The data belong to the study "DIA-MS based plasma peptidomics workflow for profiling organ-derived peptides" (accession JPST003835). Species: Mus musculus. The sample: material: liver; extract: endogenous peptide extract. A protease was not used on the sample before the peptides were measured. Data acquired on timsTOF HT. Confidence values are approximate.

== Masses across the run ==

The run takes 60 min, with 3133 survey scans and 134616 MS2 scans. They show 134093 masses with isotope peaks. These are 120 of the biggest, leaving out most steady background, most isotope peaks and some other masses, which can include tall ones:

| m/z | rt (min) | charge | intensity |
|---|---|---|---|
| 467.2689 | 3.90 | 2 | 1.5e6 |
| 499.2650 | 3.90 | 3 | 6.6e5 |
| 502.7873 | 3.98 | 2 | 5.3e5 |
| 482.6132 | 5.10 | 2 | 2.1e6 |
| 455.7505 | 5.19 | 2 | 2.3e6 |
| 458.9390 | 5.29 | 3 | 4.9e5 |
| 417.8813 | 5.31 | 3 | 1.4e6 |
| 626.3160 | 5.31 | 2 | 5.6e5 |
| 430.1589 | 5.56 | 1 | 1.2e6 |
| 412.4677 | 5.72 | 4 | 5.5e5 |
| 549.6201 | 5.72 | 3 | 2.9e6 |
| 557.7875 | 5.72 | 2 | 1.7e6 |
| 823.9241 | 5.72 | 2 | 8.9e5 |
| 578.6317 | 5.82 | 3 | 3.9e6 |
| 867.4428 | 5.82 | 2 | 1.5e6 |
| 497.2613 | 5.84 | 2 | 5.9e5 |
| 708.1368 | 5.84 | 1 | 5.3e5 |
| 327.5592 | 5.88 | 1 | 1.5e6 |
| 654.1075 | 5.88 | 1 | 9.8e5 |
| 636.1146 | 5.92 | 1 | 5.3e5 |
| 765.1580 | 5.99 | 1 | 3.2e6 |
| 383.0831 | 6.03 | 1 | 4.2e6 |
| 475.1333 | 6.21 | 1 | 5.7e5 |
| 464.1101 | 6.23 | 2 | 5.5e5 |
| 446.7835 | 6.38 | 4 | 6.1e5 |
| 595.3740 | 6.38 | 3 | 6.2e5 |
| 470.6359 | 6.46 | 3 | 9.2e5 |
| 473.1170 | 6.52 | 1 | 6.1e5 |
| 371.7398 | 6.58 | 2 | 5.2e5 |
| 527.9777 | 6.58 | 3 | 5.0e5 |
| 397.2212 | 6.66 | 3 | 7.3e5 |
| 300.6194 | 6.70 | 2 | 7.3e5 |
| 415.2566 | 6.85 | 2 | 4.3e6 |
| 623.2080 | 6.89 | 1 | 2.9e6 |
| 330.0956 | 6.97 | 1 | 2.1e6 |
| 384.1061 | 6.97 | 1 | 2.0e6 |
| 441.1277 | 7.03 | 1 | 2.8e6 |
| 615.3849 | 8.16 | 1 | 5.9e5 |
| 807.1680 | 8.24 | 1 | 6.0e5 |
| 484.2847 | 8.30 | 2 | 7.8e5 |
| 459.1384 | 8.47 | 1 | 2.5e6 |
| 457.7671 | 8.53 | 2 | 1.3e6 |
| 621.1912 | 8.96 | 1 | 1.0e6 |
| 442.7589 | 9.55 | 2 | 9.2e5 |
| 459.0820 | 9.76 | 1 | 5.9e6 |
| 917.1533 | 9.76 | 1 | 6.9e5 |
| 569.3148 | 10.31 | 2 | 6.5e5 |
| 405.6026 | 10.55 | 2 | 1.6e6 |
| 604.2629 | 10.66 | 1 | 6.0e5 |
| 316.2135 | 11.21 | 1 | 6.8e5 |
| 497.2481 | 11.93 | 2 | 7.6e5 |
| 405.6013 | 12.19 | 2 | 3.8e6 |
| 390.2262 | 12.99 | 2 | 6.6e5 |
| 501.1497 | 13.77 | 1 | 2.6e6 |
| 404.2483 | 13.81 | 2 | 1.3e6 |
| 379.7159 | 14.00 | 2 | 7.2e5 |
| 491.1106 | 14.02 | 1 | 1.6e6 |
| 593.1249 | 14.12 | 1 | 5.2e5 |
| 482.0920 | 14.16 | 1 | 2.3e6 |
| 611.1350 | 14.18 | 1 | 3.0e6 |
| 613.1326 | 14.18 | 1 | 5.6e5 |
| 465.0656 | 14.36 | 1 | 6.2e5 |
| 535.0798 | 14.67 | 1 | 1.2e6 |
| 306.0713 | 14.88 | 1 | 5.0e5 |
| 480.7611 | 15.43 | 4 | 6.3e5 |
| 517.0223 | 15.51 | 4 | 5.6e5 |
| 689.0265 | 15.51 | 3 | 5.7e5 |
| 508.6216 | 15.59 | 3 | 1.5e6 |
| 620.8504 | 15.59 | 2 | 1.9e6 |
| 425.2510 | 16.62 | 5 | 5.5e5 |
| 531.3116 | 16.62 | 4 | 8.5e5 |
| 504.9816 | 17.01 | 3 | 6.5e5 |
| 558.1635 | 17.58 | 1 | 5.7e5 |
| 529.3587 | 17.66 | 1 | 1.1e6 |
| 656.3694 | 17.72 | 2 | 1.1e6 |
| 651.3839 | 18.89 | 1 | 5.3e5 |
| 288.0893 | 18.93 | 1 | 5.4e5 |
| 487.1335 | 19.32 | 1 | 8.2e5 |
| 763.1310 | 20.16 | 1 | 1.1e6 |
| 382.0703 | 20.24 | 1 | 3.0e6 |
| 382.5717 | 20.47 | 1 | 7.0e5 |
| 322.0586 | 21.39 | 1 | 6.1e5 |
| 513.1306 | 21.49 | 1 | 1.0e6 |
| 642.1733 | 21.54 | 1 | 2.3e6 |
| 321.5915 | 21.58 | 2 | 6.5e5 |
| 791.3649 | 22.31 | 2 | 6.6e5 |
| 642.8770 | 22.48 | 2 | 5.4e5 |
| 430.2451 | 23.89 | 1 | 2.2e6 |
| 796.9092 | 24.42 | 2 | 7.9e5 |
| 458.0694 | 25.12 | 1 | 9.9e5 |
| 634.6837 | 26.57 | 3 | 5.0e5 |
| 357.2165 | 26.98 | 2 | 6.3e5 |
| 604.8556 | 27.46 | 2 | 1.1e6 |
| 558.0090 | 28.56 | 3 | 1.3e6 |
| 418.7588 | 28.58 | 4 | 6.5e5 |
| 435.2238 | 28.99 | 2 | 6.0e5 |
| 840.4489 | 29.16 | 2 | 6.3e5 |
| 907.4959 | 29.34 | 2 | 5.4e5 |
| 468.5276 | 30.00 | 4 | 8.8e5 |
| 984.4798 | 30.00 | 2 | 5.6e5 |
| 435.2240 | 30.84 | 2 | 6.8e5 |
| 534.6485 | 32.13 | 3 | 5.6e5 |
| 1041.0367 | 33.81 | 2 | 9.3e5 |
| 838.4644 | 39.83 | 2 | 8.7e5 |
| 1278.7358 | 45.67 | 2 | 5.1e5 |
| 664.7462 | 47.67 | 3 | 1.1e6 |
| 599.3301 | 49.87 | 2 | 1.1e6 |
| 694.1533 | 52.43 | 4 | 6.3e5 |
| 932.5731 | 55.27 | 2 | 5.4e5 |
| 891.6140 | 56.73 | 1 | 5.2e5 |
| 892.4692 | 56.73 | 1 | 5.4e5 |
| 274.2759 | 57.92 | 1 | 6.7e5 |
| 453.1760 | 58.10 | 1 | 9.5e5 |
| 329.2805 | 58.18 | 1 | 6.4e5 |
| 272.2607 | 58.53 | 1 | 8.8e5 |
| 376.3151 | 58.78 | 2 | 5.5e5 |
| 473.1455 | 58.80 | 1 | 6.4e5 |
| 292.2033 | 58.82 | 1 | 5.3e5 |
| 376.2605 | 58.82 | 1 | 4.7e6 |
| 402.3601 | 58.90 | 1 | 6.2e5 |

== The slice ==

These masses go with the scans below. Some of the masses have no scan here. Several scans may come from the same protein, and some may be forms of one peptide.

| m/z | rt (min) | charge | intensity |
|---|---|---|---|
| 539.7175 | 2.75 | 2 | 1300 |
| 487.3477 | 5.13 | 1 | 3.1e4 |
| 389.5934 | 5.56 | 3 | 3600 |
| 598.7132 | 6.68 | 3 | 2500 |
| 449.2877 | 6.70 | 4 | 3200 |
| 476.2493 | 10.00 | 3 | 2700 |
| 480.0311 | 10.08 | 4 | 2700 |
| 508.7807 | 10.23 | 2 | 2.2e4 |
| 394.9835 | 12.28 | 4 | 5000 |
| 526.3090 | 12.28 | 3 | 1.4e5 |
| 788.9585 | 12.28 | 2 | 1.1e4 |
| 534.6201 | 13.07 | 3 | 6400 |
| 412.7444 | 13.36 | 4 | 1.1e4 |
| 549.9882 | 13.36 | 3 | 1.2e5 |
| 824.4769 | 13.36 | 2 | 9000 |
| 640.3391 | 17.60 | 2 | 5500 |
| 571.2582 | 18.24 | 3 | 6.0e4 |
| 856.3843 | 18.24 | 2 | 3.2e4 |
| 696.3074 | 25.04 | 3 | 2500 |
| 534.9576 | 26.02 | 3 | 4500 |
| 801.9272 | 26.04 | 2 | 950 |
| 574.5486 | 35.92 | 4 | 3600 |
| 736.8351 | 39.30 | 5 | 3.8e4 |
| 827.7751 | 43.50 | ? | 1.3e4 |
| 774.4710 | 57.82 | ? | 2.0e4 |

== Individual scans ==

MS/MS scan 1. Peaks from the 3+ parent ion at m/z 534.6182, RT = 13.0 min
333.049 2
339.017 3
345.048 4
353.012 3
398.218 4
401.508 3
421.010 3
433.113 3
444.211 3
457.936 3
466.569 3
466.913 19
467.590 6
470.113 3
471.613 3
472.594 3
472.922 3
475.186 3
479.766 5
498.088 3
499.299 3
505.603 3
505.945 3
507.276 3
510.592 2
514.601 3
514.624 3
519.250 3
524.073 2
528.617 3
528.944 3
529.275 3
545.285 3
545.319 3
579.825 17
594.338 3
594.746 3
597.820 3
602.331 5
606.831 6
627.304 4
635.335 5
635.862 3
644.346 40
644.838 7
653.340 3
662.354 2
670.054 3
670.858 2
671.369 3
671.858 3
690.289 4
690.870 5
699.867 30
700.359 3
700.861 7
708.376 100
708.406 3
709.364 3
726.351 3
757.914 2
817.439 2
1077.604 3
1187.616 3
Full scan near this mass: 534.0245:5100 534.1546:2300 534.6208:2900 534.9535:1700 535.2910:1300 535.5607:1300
Fragment annotation:
* 398.218 = y4
* 545.285 = y5 +F
* 479.766 = y8^2+ +ERK
* 579.825 = y10^2+ +SL
* 644.346 = y11^2+ +E
* 708.376 = y12^2+ +Q
* 757.914 = y13^2+ +V
* 444.211 = b4
* 699.867 = y12-NH3^2+
* 627.304 = b6-NH3
* 1187.616 = b10-NH3
* 528.617 = precursor-H2O^3+
* 528.944 = precursor-NH3^3+
* 529.275 = precursor-NH3^3+ isotope
Ranked matches:
#1 SVQESLERKFGKHG (very strong)

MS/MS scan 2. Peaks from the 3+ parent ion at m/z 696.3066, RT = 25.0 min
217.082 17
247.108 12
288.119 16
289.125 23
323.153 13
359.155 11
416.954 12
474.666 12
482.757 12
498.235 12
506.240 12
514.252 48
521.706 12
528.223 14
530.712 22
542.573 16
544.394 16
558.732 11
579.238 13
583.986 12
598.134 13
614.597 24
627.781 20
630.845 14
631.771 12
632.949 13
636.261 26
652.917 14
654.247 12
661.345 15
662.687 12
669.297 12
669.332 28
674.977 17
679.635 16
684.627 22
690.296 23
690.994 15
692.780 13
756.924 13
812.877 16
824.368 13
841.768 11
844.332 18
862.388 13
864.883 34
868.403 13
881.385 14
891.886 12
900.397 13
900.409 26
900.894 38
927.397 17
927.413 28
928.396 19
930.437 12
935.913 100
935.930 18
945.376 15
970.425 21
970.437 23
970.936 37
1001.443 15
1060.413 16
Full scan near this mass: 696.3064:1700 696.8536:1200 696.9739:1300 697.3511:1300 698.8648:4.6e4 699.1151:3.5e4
Fragment annotation:
* 669.332 = y5
* 930.437 = y7 +NF
* 514.252 = y8^2+ +P
* 864.883 = y14^2+
* 900.397 = y15^2+ +A
* 935.913 = y16^2+ +A
* 217.082 = b2 +SE
* 288.119 = b3 +A
* 359.155 = b4 +A
* 945.376 = b9
* 1060.413 = b10 +D
* 530.712 = b10^2+
* 579.238 = b11^2+ +P
* 636.261 = b12^2+ +N
* 970.425 = b17^2+
* 868.403 = y15-CH4SO^2+
* 891.886 = y15-NH3^2+
* 521.706 = b10-H2O^2+
* 690.296 = precursor-H2O^3+
* 506.240 = internal PNFF
Ranked matches:
#1 SEAAADREDDPNFFKM(ox)VE (very strong)

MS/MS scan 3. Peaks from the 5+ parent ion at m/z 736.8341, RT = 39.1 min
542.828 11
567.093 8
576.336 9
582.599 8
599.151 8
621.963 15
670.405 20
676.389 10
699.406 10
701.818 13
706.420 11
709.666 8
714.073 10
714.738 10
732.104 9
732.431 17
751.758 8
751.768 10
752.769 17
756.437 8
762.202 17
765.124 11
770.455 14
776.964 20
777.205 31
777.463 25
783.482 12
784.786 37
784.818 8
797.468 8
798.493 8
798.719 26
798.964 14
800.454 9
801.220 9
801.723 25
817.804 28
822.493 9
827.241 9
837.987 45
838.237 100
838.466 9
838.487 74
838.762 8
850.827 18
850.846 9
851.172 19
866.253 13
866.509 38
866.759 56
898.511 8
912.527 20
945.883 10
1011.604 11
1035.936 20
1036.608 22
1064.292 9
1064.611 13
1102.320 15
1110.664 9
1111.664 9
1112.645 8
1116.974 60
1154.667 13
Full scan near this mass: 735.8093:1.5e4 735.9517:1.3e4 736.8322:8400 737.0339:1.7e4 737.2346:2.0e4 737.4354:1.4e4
Fragment annotation: -
Ranked matches: no peptide assigned

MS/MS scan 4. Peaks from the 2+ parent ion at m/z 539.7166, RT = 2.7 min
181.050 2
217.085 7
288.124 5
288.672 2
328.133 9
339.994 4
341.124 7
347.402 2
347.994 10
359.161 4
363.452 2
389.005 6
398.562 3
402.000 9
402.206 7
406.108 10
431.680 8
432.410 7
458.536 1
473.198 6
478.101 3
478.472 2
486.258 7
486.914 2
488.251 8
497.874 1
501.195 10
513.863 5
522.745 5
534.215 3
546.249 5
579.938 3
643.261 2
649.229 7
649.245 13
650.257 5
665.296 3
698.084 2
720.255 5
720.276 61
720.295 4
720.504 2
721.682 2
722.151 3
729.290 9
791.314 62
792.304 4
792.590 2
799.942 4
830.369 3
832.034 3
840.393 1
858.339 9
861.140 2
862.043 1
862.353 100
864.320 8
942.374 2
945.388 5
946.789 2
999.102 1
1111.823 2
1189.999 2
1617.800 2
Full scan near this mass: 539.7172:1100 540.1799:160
Relative to scan 2, this peptide measures about 1008.48 Da lighter. Shared peaks include scan 2's b2, b3, b4 and b9. Moved by the same mass, divided by the ion's charge: scan 2's y16^2+ to 431.680 (y8^2+ here).
Fragment annotation:
* 534.215 = y4
* 649.245 = y5 +D
* 720.276 = y6 +A
* 791.314 = y7 +A
* 862.353 = y8 +A
* 431.680 = y8^2+
* 217.085 = b2 +SE
* 288.124 = b3 +A
* 359.161 = b4 +A
* 830.369 = b8
* 945.388 = b9 +D
* 473.198 = b9^2+
Ranked matches:
#1 SEAAADREDD (very strong)

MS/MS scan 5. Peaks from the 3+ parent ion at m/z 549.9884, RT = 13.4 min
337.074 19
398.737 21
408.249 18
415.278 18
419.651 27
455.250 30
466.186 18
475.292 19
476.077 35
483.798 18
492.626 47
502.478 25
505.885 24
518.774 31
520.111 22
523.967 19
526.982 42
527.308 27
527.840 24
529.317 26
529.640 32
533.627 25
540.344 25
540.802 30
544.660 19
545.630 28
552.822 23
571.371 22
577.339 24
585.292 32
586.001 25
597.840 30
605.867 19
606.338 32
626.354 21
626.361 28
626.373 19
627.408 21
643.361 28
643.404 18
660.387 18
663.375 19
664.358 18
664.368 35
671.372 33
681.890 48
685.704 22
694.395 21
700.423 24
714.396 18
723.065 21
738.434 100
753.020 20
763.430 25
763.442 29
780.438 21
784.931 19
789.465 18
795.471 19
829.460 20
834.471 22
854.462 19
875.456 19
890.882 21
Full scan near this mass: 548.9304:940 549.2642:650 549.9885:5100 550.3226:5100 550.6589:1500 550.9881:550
Fragment annotation:
* 577.339 = y5
* 664.368 = y6 +S
* 763.430 = y7 +V
* 834.471 = y8 +A
* 681.890 = y13^2+
* 738.434 = y14^2+ +L
* 492.626 = y14^3+
* 780.438 = y15-NH3^2+
* 398.737 = b8-H2O^2+
* 483.798 = b10-H2O^2+
* 527.308 = b11-H2O^2+
Ranked matches:
#1 ATLNKTGKAVSYLGPK (strong)

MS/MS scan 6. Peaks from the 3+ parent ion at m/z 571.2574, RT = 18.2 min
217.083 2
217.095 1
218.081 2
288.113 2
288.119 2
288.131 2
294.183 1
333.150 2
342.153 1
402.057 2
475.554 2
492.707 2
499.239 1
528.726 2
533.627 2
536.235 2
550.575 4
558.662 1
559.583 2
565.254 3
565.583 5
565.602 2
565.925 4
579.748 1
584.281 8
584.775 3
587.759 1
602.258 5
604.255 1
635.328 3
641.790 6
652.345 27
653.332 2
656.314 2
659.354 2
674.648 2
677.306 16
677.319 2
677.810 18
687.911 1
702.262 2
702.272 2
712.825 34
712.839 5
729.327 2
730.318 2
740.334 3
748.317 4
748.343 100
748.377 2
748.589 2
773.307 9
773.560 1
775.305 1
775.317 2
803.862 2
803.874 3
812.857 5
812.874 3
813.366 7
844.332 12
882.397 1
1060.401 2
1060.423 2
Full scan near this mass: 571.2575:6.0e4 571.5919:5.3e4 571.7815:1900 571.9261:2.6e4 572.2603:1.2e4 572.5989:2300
Compared with scan 4, this peptide measures about 633.33 Da heavier. Recurring here: scan 4's b2 and b3. Moved by the same mass, divided by the ion's charge: that scan's y8^2+ to 748.343 (y13^2+ here).
Fragment annotation:
* 294.183 = y2 +FK
* 652.345 = y5 +PNF
* 882.397 = y7 +DD
* 584.281 = y9^2+ +RE
* 641.790 = y10^2+ +D
* 677.306 = y11^2+ +A
* 712.825 = y12^2+ +A
* 475.554 = y12^3+
* 748.343 = y13^2+ +A
* 812.874 = y14^2+ +E
* 217.083 = b2 +SE
* 288.119 = b3 +A
* 1060.423 = b10
* 635.328 = y5-NH3
* 803.862 = y14-H2O^2+
* 342.153 = b7-H2O^2+
* 565.254 = precursor-H2O^3+
* 565.583 = precursor-NH3^3+
* 677.810 = y11^2+ isotope
Ranked matches:
#1 SEAAADREDDPNFFK (very strong)

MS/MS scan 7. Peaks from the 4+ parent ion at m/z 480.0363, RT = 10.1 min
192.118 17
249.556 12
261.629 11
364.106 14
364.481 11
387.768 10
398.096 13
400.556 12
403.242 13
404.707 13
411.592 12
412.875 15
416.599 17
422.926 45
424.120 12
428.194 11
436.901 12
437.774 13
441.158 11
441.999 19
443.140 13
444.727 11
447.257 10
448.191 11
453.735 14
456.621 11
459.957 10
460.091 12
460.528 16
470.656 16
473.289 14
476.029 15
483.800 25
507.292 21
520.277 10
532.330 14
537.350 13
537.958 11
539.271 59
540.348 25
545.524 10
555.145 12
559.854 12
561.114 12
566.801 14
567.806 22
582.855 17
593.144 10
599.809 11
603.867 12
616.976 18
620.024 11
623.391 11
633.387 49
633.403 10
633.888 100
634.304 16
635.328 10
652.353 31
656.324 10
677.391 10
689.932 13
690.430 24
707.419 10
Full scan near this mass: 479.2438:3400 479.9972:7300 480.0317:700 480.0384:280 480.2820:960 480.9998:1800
Fragment annotation:
* 483.800 = y7^2+
* 540.348 = y8^2+ +I
* 633.387 = y9^2+ +W
* 689.932 = y10^2+ +I
* 539.271 = b5
* 652.353 = b6 +I
* 707.419 = y5-H2O
* 261.629 = b5-NH3^2+
* 635.328 = b6-NH3
Ranked matches:
#1 RPNNGIWIKLKRRHE (strong)

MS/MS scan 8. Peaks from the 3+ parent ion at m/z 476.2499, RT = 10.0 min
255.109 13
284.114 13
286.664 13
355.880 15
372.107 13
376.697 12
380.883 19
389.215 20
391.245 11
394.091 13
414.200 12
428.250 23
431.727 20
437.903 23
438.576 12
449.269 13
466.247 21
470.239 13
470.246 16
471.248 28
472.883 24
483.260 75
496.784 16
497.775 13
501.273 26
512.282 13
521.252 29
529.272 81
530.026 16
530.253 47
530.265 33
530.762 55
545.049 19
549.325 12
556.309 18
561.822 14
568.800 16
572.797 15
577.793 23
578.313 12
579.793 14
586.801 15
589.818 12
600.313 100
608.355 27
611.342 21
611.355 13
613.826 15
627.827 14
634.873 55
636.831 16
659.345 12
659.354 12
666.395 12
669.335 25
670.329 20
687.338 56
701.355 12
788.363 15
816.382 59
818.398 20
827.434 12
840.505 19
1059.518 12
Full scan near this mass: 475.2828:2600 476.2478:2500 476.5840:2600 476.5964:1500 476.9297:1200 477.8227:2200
Fragment annotation:
* 483.260 = y4
* 611.355 = y5 +K
* 827.434 = y7 +SE
* 578.313 = y11^2+
* 529.272 = b5
* 600.313 = b6 +A
* 687.338 = b7 +S
* 816.382 = b8 +E
* 1059.518 = b10 +KD
* 530.253 = b10^2+
* 586.801 = b11^2+ +I
* 255.109 = b2-NH3
* 669.335 = b7-H2O
* 670.329 = b7-NH3
* 521.252 = b10-H2O^2+
* 577.793 = b11-H2O^2+
* 627.827 = b12-NH3^2+
* 659.354 = a7
* 470.246 = precursor-H2O^3+
Ranked matches:
#1 DRISGASEKDIVH (very strong)

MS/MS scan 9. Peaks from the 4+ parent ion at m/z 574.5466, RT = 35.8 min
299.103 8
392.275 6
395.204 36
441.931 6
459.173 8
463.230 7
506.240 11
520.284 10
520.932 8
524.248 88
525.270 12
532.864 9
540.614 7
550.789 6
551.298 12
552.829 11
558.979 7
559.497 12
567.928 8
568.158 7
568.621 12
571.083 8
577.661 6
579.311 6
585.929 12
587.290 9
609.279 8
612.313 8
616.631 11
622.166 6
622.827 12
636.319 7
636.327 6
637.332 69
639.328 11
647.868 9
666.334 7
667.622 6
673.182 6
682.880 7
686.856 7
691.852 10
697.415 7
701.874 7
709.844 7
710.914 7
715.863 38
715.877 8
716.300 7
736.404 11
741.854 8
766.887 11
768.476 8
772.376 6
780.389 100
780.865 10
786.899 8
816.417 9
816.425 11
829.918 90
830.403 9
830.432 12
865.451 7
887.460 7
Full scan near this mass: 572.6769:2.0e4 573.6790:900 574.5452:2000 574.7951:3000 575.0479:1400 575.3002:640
Fragment annotation:
* 395.204 = y3 +GYR
* 524.248 = y4 +E
* 637.332 = y5 +I
* 736.404 = y6 +V
* 865.451 = y7 +E
* 550.789 = b9^2+
* 579.311 = b10^2+ +G
* 622.827 = b11^2+ +S
* 715.863 = b12^2+ +W
* 780.389 = b13^2+ +E
* 829.918 = b14^2+ +V
* 506.240 = y4-H2O
* 697.415 = b6-NH3
Ranked matches:
#1 LSFPIRRDDGSWEVIEGYR (strong)

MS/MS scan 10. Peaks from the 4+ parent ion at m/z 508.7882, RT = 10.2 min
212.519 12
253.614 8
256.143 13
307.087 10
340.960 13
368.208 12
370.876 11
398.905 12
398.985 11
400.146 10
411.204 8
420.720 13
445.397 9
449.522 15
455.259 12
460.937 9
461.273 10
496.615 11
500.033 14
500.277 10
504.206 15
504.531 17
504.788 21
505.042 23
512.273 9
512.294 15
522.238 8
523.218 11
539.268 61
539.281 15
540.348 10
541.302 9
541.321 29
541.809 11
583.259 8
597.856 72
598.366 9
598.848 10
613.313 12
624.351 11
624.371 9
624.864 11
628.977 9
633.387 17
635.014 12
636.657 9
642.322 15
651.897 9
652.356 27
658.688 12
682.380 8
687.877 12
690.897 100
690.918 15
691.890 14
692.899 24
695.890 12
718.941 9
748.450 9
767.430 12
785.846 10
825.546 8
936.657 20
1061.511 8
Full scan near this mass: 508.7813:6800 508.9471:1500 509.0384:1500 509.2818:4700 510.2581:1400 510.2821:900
Compared with scan 7, this peptide measures about 115.01 Da heavier. The peaks in common include scan 7's b5 and b6. Shifted by that mass, divided by the ion's charge: that scan's y8^2+ to 597.856 (y9^2+ here), y9^2+ to 690.897 (y10^2+ here).
Fragment annotation:
* 400.146 = y3 +HED
* 420.720 = y6^2+ +KRR
* 541.321 = y8^2+ +KL
* 597.856 = y9^2+ +I
* 398.905 = y9^3+
* 690.897 = y10^2+ +W
* 460.937 = y10^3+
* 368.208 = b3 +RPN
* 539.268 = b5 +NG
* 652.356 = b6 +I
* 682.380 = y10-NH3^2+
* 767.430 = y12-NH3^2+
* 522.238 = b5-NH3
* 411.204 = b7-NH3^2+
* 651.897 = b11-H2O^2+
* 504.531 = precursor-NH3^4+
* 461.273 = y10^3+ isotope
Ranked matches:
#1 RPNNGIWIKLKRRHED (strong)

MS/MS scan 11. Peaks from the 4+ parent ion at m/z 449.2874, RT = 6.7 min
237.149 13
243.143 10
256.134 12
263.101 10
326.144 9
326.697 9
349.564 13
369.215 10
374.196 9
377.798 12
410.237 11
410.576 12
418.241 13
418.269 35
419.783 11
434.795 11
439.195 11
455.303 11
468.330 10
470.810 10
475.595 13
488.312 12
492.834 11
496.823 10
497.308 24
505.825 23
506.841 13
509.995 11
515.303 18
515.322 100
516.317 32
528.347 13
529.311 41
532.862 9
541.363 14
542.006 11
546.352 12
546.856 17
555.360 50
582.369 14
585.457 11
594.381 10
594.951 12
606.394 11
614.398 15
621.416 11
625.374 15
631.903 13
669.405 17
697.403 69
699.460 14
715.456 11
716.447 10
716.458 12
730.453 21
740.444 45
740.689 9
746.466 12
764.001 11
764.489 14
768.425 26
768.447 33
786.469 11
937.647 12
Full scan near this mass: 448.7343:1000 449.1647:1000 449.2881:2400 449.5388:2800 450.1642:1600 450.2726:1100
Fragment annotation:
* 418.269 = y4
* 515.322 = y5 +P
* 614.398 = y6 +V
* 786.469 = y8 +AT
* 699.460 = y13^2+
* 764.001 = y14^2+ +E
* 542.006 = y15^3+ +P
* 455.303 = b8^2+
* 497.308 = y5-H2O
* 768.447 = y8-H2O
* 582.369 = b11-NH3^2+
* 631.903 = b12-NH3^2+
* 369.215 = internal ATVP
Ranked matches:
#1 AVPEKKKKVATVPGTLK (strong)

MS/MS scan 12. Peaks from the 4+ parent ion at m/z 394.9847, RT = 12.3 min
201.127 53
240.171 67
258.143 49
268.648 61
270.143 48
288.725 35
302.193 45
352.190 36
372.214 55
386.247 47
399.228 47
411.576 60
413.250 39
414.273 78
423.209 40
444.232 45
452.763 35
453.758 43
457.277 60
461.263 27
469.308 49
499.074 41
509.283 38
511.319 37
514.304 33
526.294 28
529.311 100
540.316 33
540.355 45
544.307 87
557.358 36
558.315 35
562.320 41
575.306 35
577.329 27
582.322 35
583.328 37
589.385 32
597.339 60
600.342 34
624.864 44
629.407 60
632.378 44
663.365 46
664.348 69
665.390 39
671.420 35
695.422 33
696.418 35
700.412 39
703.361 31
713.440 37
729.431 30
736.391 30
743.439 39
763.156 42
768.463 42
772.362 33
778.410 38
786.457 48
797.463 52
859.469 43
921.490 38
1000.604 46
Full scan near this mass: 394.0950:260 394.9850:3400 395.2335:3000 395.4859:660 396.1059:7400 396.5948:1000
Fragment annotation:
* 414.273 = y4
* 577.329 = y5 +Y
* 624.864 = y12^2+
* 457.277 = b4
* 558.315 = b5 +T
* 743.439 = b7 +GK
* 582.322 = b11^2+
* 729.431 = y14-H2O^2+
* 540.316 = b5-H2O
* 597.339 = b6-H2O
* 797.463 = b8-NH3
* 399.228 = b8-NH3^2+
Ranked matches:
#1 TLNKTGKAVSYLGPK (strong)

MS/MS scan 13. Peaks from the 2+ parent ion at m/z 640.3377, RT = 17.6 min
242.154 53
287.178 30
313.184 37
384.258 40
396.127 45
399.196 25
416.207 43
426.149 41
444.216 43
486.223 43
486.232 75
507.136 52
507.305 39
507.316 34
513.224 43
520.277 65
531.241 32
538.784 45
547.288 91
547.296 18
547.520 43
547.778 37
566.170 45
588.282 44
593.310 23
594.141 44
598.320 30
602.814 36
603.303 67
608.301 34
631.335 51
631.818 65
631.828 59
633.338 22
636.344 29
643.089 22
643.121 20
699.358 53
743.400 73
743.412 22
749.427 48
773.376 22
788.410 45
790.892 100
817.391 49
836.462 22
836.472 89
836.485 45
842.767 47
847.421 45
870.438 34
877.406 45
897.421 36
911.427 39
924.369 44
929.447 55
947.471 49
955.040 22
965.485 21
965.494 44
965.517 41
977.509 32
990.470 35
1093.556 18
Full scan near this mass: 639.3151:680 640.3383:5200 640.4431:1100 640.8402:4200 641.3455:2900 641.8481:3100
Fragment annotation:
* 507.305 = y4
* 636.344 = y5 +E
* 749.427 = y6 +L
* 836.462 = y7 +S
* 965.494 = y8 +E
* 1093.556 = y9 +Q
* 547.288 = y9^2+
* 444.216 = b4
* 531.241 = b5 +S
* 773.376 = b7 +LE
* 602.814 = b10^2+ +RKF
* 513.224 = b5-H2O
* 520.277 = b9-H2O^2+
* 631.335 = precursor-H2O^2+
* 631.818 = precursor-NH3^2+
Ranked matches:
#1 SVQESLERKFG (very strong)

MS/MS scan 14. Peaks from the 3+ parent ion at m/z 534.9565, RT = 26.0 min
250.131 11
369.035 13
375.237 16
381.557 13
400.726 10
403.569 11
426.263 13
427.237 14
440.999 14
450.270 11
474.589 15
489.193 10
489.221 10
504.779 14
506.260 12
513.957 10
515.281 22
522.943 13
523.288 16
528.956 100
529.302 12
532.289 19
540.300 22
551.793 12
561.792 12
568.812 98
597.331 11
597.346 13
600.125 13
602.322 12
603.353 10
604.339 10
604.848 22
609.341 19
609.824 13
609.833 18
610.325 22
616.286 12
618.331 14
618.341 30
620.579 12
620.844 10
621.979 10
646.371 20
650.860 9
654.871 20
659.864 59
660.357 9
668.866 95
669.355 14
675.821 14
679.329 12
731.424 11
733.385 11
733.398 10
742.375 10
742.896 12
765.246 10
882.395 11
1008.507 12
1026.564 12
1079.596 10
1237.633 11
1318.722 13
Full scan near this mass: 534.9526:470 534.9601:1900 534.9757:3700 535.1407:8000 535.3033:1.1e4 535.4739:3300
Fragment annotation:
* 375.237 = b3 +KVF
* 504.779 = b8^2+
* 1079.596 = b9 +A
* 540.300 = b9^2+
* 568.812 = b10^2+ +G
* 618.341 = b11^2+ +V
* 668.866 = b12^2+ +T
* 506.260 = y5-H2O
* 679.329 = y12-H2O^2+
* 609.341 = b11-H2O^2+
* 609.833 = b11-NH3^2+
* 1318.722 = b12-H2O
* 659.864 = b12-H2O^2+
* 660.357 = b12-NH3^2+
* 733.398 = b13-H2O^2+
* 528.956 = precursor-H2O^3+
Ranked matches:
#1 KVFKVYNEAGVTFT (strong)

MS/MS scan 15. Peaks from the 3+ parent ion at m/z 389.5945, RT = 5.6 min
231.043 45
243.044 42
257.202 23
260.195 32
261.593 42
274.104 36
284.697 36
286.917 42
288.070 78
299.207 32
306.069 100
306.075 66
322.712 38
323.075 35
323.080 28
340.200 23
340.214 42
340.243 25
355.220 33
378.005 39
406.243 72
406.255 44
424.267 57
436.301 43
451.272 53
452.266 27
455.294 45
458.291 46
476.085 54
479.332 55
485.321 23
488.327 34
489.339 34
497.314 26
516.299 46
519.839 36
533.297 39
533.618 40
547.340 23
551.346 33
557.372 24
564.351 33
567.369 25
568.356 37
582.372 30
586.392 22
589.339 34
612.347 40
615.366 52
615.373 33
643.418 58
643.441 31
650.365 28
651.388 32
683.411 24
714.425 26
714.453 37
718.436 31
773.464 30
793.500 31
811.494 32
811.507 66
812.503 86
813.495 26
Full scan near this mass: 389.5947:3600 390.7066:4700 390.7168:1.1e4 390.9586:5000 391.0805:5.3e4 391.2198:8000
Fragment annotation:
* 260.195 = y2 +LK
* 489.339 = y4 +KT
* 586.392 = y5 +P
* 643.418 = y6 +G
* 714.453 = y7 +A
* 811.507 = y8 +P
* 406.255 = y8^2+
* 519.839 = y10^2+ +KV
* 257.202 = b2 +KK
* 284.697 = y5-H2O^2+
* 793.500 = y8-H2O
* 564.351 = b6-NH3
Ranked matches:
#1 KKVPAGPKTLK (very strong)

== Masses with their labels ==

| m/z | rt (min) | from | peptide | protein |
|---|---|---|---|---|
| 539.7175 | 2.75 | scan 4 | SEAAADREDD | Glud1 |
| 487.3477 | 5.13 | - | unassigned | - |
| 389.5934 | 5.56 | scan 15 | KKVPAGPKTLK | Rpl7 |
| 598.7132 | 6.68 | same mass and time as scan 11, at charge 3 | AVPEKKKKVATVPGTLK | Rpl7 |
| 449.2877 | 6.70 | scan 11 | AVPEKKKKVATVPGTLK | Rpl7 |
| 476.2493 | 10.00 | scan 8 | DRISGASEKDIVH | Glud1 |
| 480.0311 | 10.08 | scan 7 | RPNNGIWIKLKRRHE | Cyp4v2 |
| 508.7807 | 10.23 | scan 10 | RPNNGIWIKLKRRHED | Cyp4v2 |
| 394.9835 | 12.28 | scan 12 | TLNKTGKAVSYLGPK | Atox1 |
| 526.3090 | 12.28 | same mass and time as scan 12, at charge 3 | TLNKTGKAVSYLGPK | Atox1 |
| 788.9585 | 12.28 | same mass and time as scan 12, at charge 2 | TLNKTGKAVSYLGPK | Atox1 |
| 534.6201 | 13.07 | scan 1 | SVQESLERKFGKHG | Glud1 |
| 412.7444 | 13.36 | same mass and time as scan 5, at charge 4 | ATLNKTGKAVSYLGPK | Atox1 |
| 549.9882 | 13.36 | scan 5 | ATLNKTGKAVSYLGPK | Atox1 |
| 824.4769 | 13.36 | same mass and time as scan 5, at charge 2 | ATLNKTGKAVSYLGPK | Atox1 |
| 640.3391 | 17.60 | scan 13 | SVQESLERKFG | Glud1 |
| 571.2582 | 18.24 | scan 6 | SEAAADREDDPNFFK | Glud1 |
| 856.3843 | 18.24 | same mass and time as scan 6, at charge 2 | SEAAADREDDPNFFK | Glud1 |
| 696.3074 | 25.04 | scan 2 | SEAAADREDDPNFFKM(ox)VE | Glud1 |
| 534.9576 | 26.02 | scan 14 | KVFKVYNEAGVTFT | Glud1 |
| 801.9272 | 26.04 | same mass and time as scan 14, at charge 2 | KVFKVYNEAGVTFT | Glud1 |
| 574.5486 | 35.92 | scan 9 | LSFPIRRDDGSWEVIEGYR | Glud1 |
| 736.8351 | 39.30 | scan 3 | unassigned | - |
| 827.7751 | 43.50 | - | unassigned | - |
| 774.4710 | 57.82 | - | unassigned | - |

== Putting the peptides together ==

- Scans 1, 2, 4, 6, 8, 9, 13 and 14: 8 peptides of Glutamate dehydrogenase 1, mitochondrial (Glud1, P26443). These scans cover residues 54-71, 118-136, 469-482, 495-507 and 545-558 of its 558 residues.
- Scans 5 and 12: 2 peptides of Copper transport protein ATOX1 (Atox1, O08997). These scans cover residues 53-68 of its 68 residues.
- Scans 7 and 10: 2 peptides of Cytochrome P450 4V2 (Cyp4v2, Q9DBW0). These scans cover residues 508-523 of its 525 residues.
- Scans 11 and 15: 2 peptides of Large ribosomal subunit protein uL30 (Rpl7, P14148). These scans cover residues 3-30 of its 270 residues.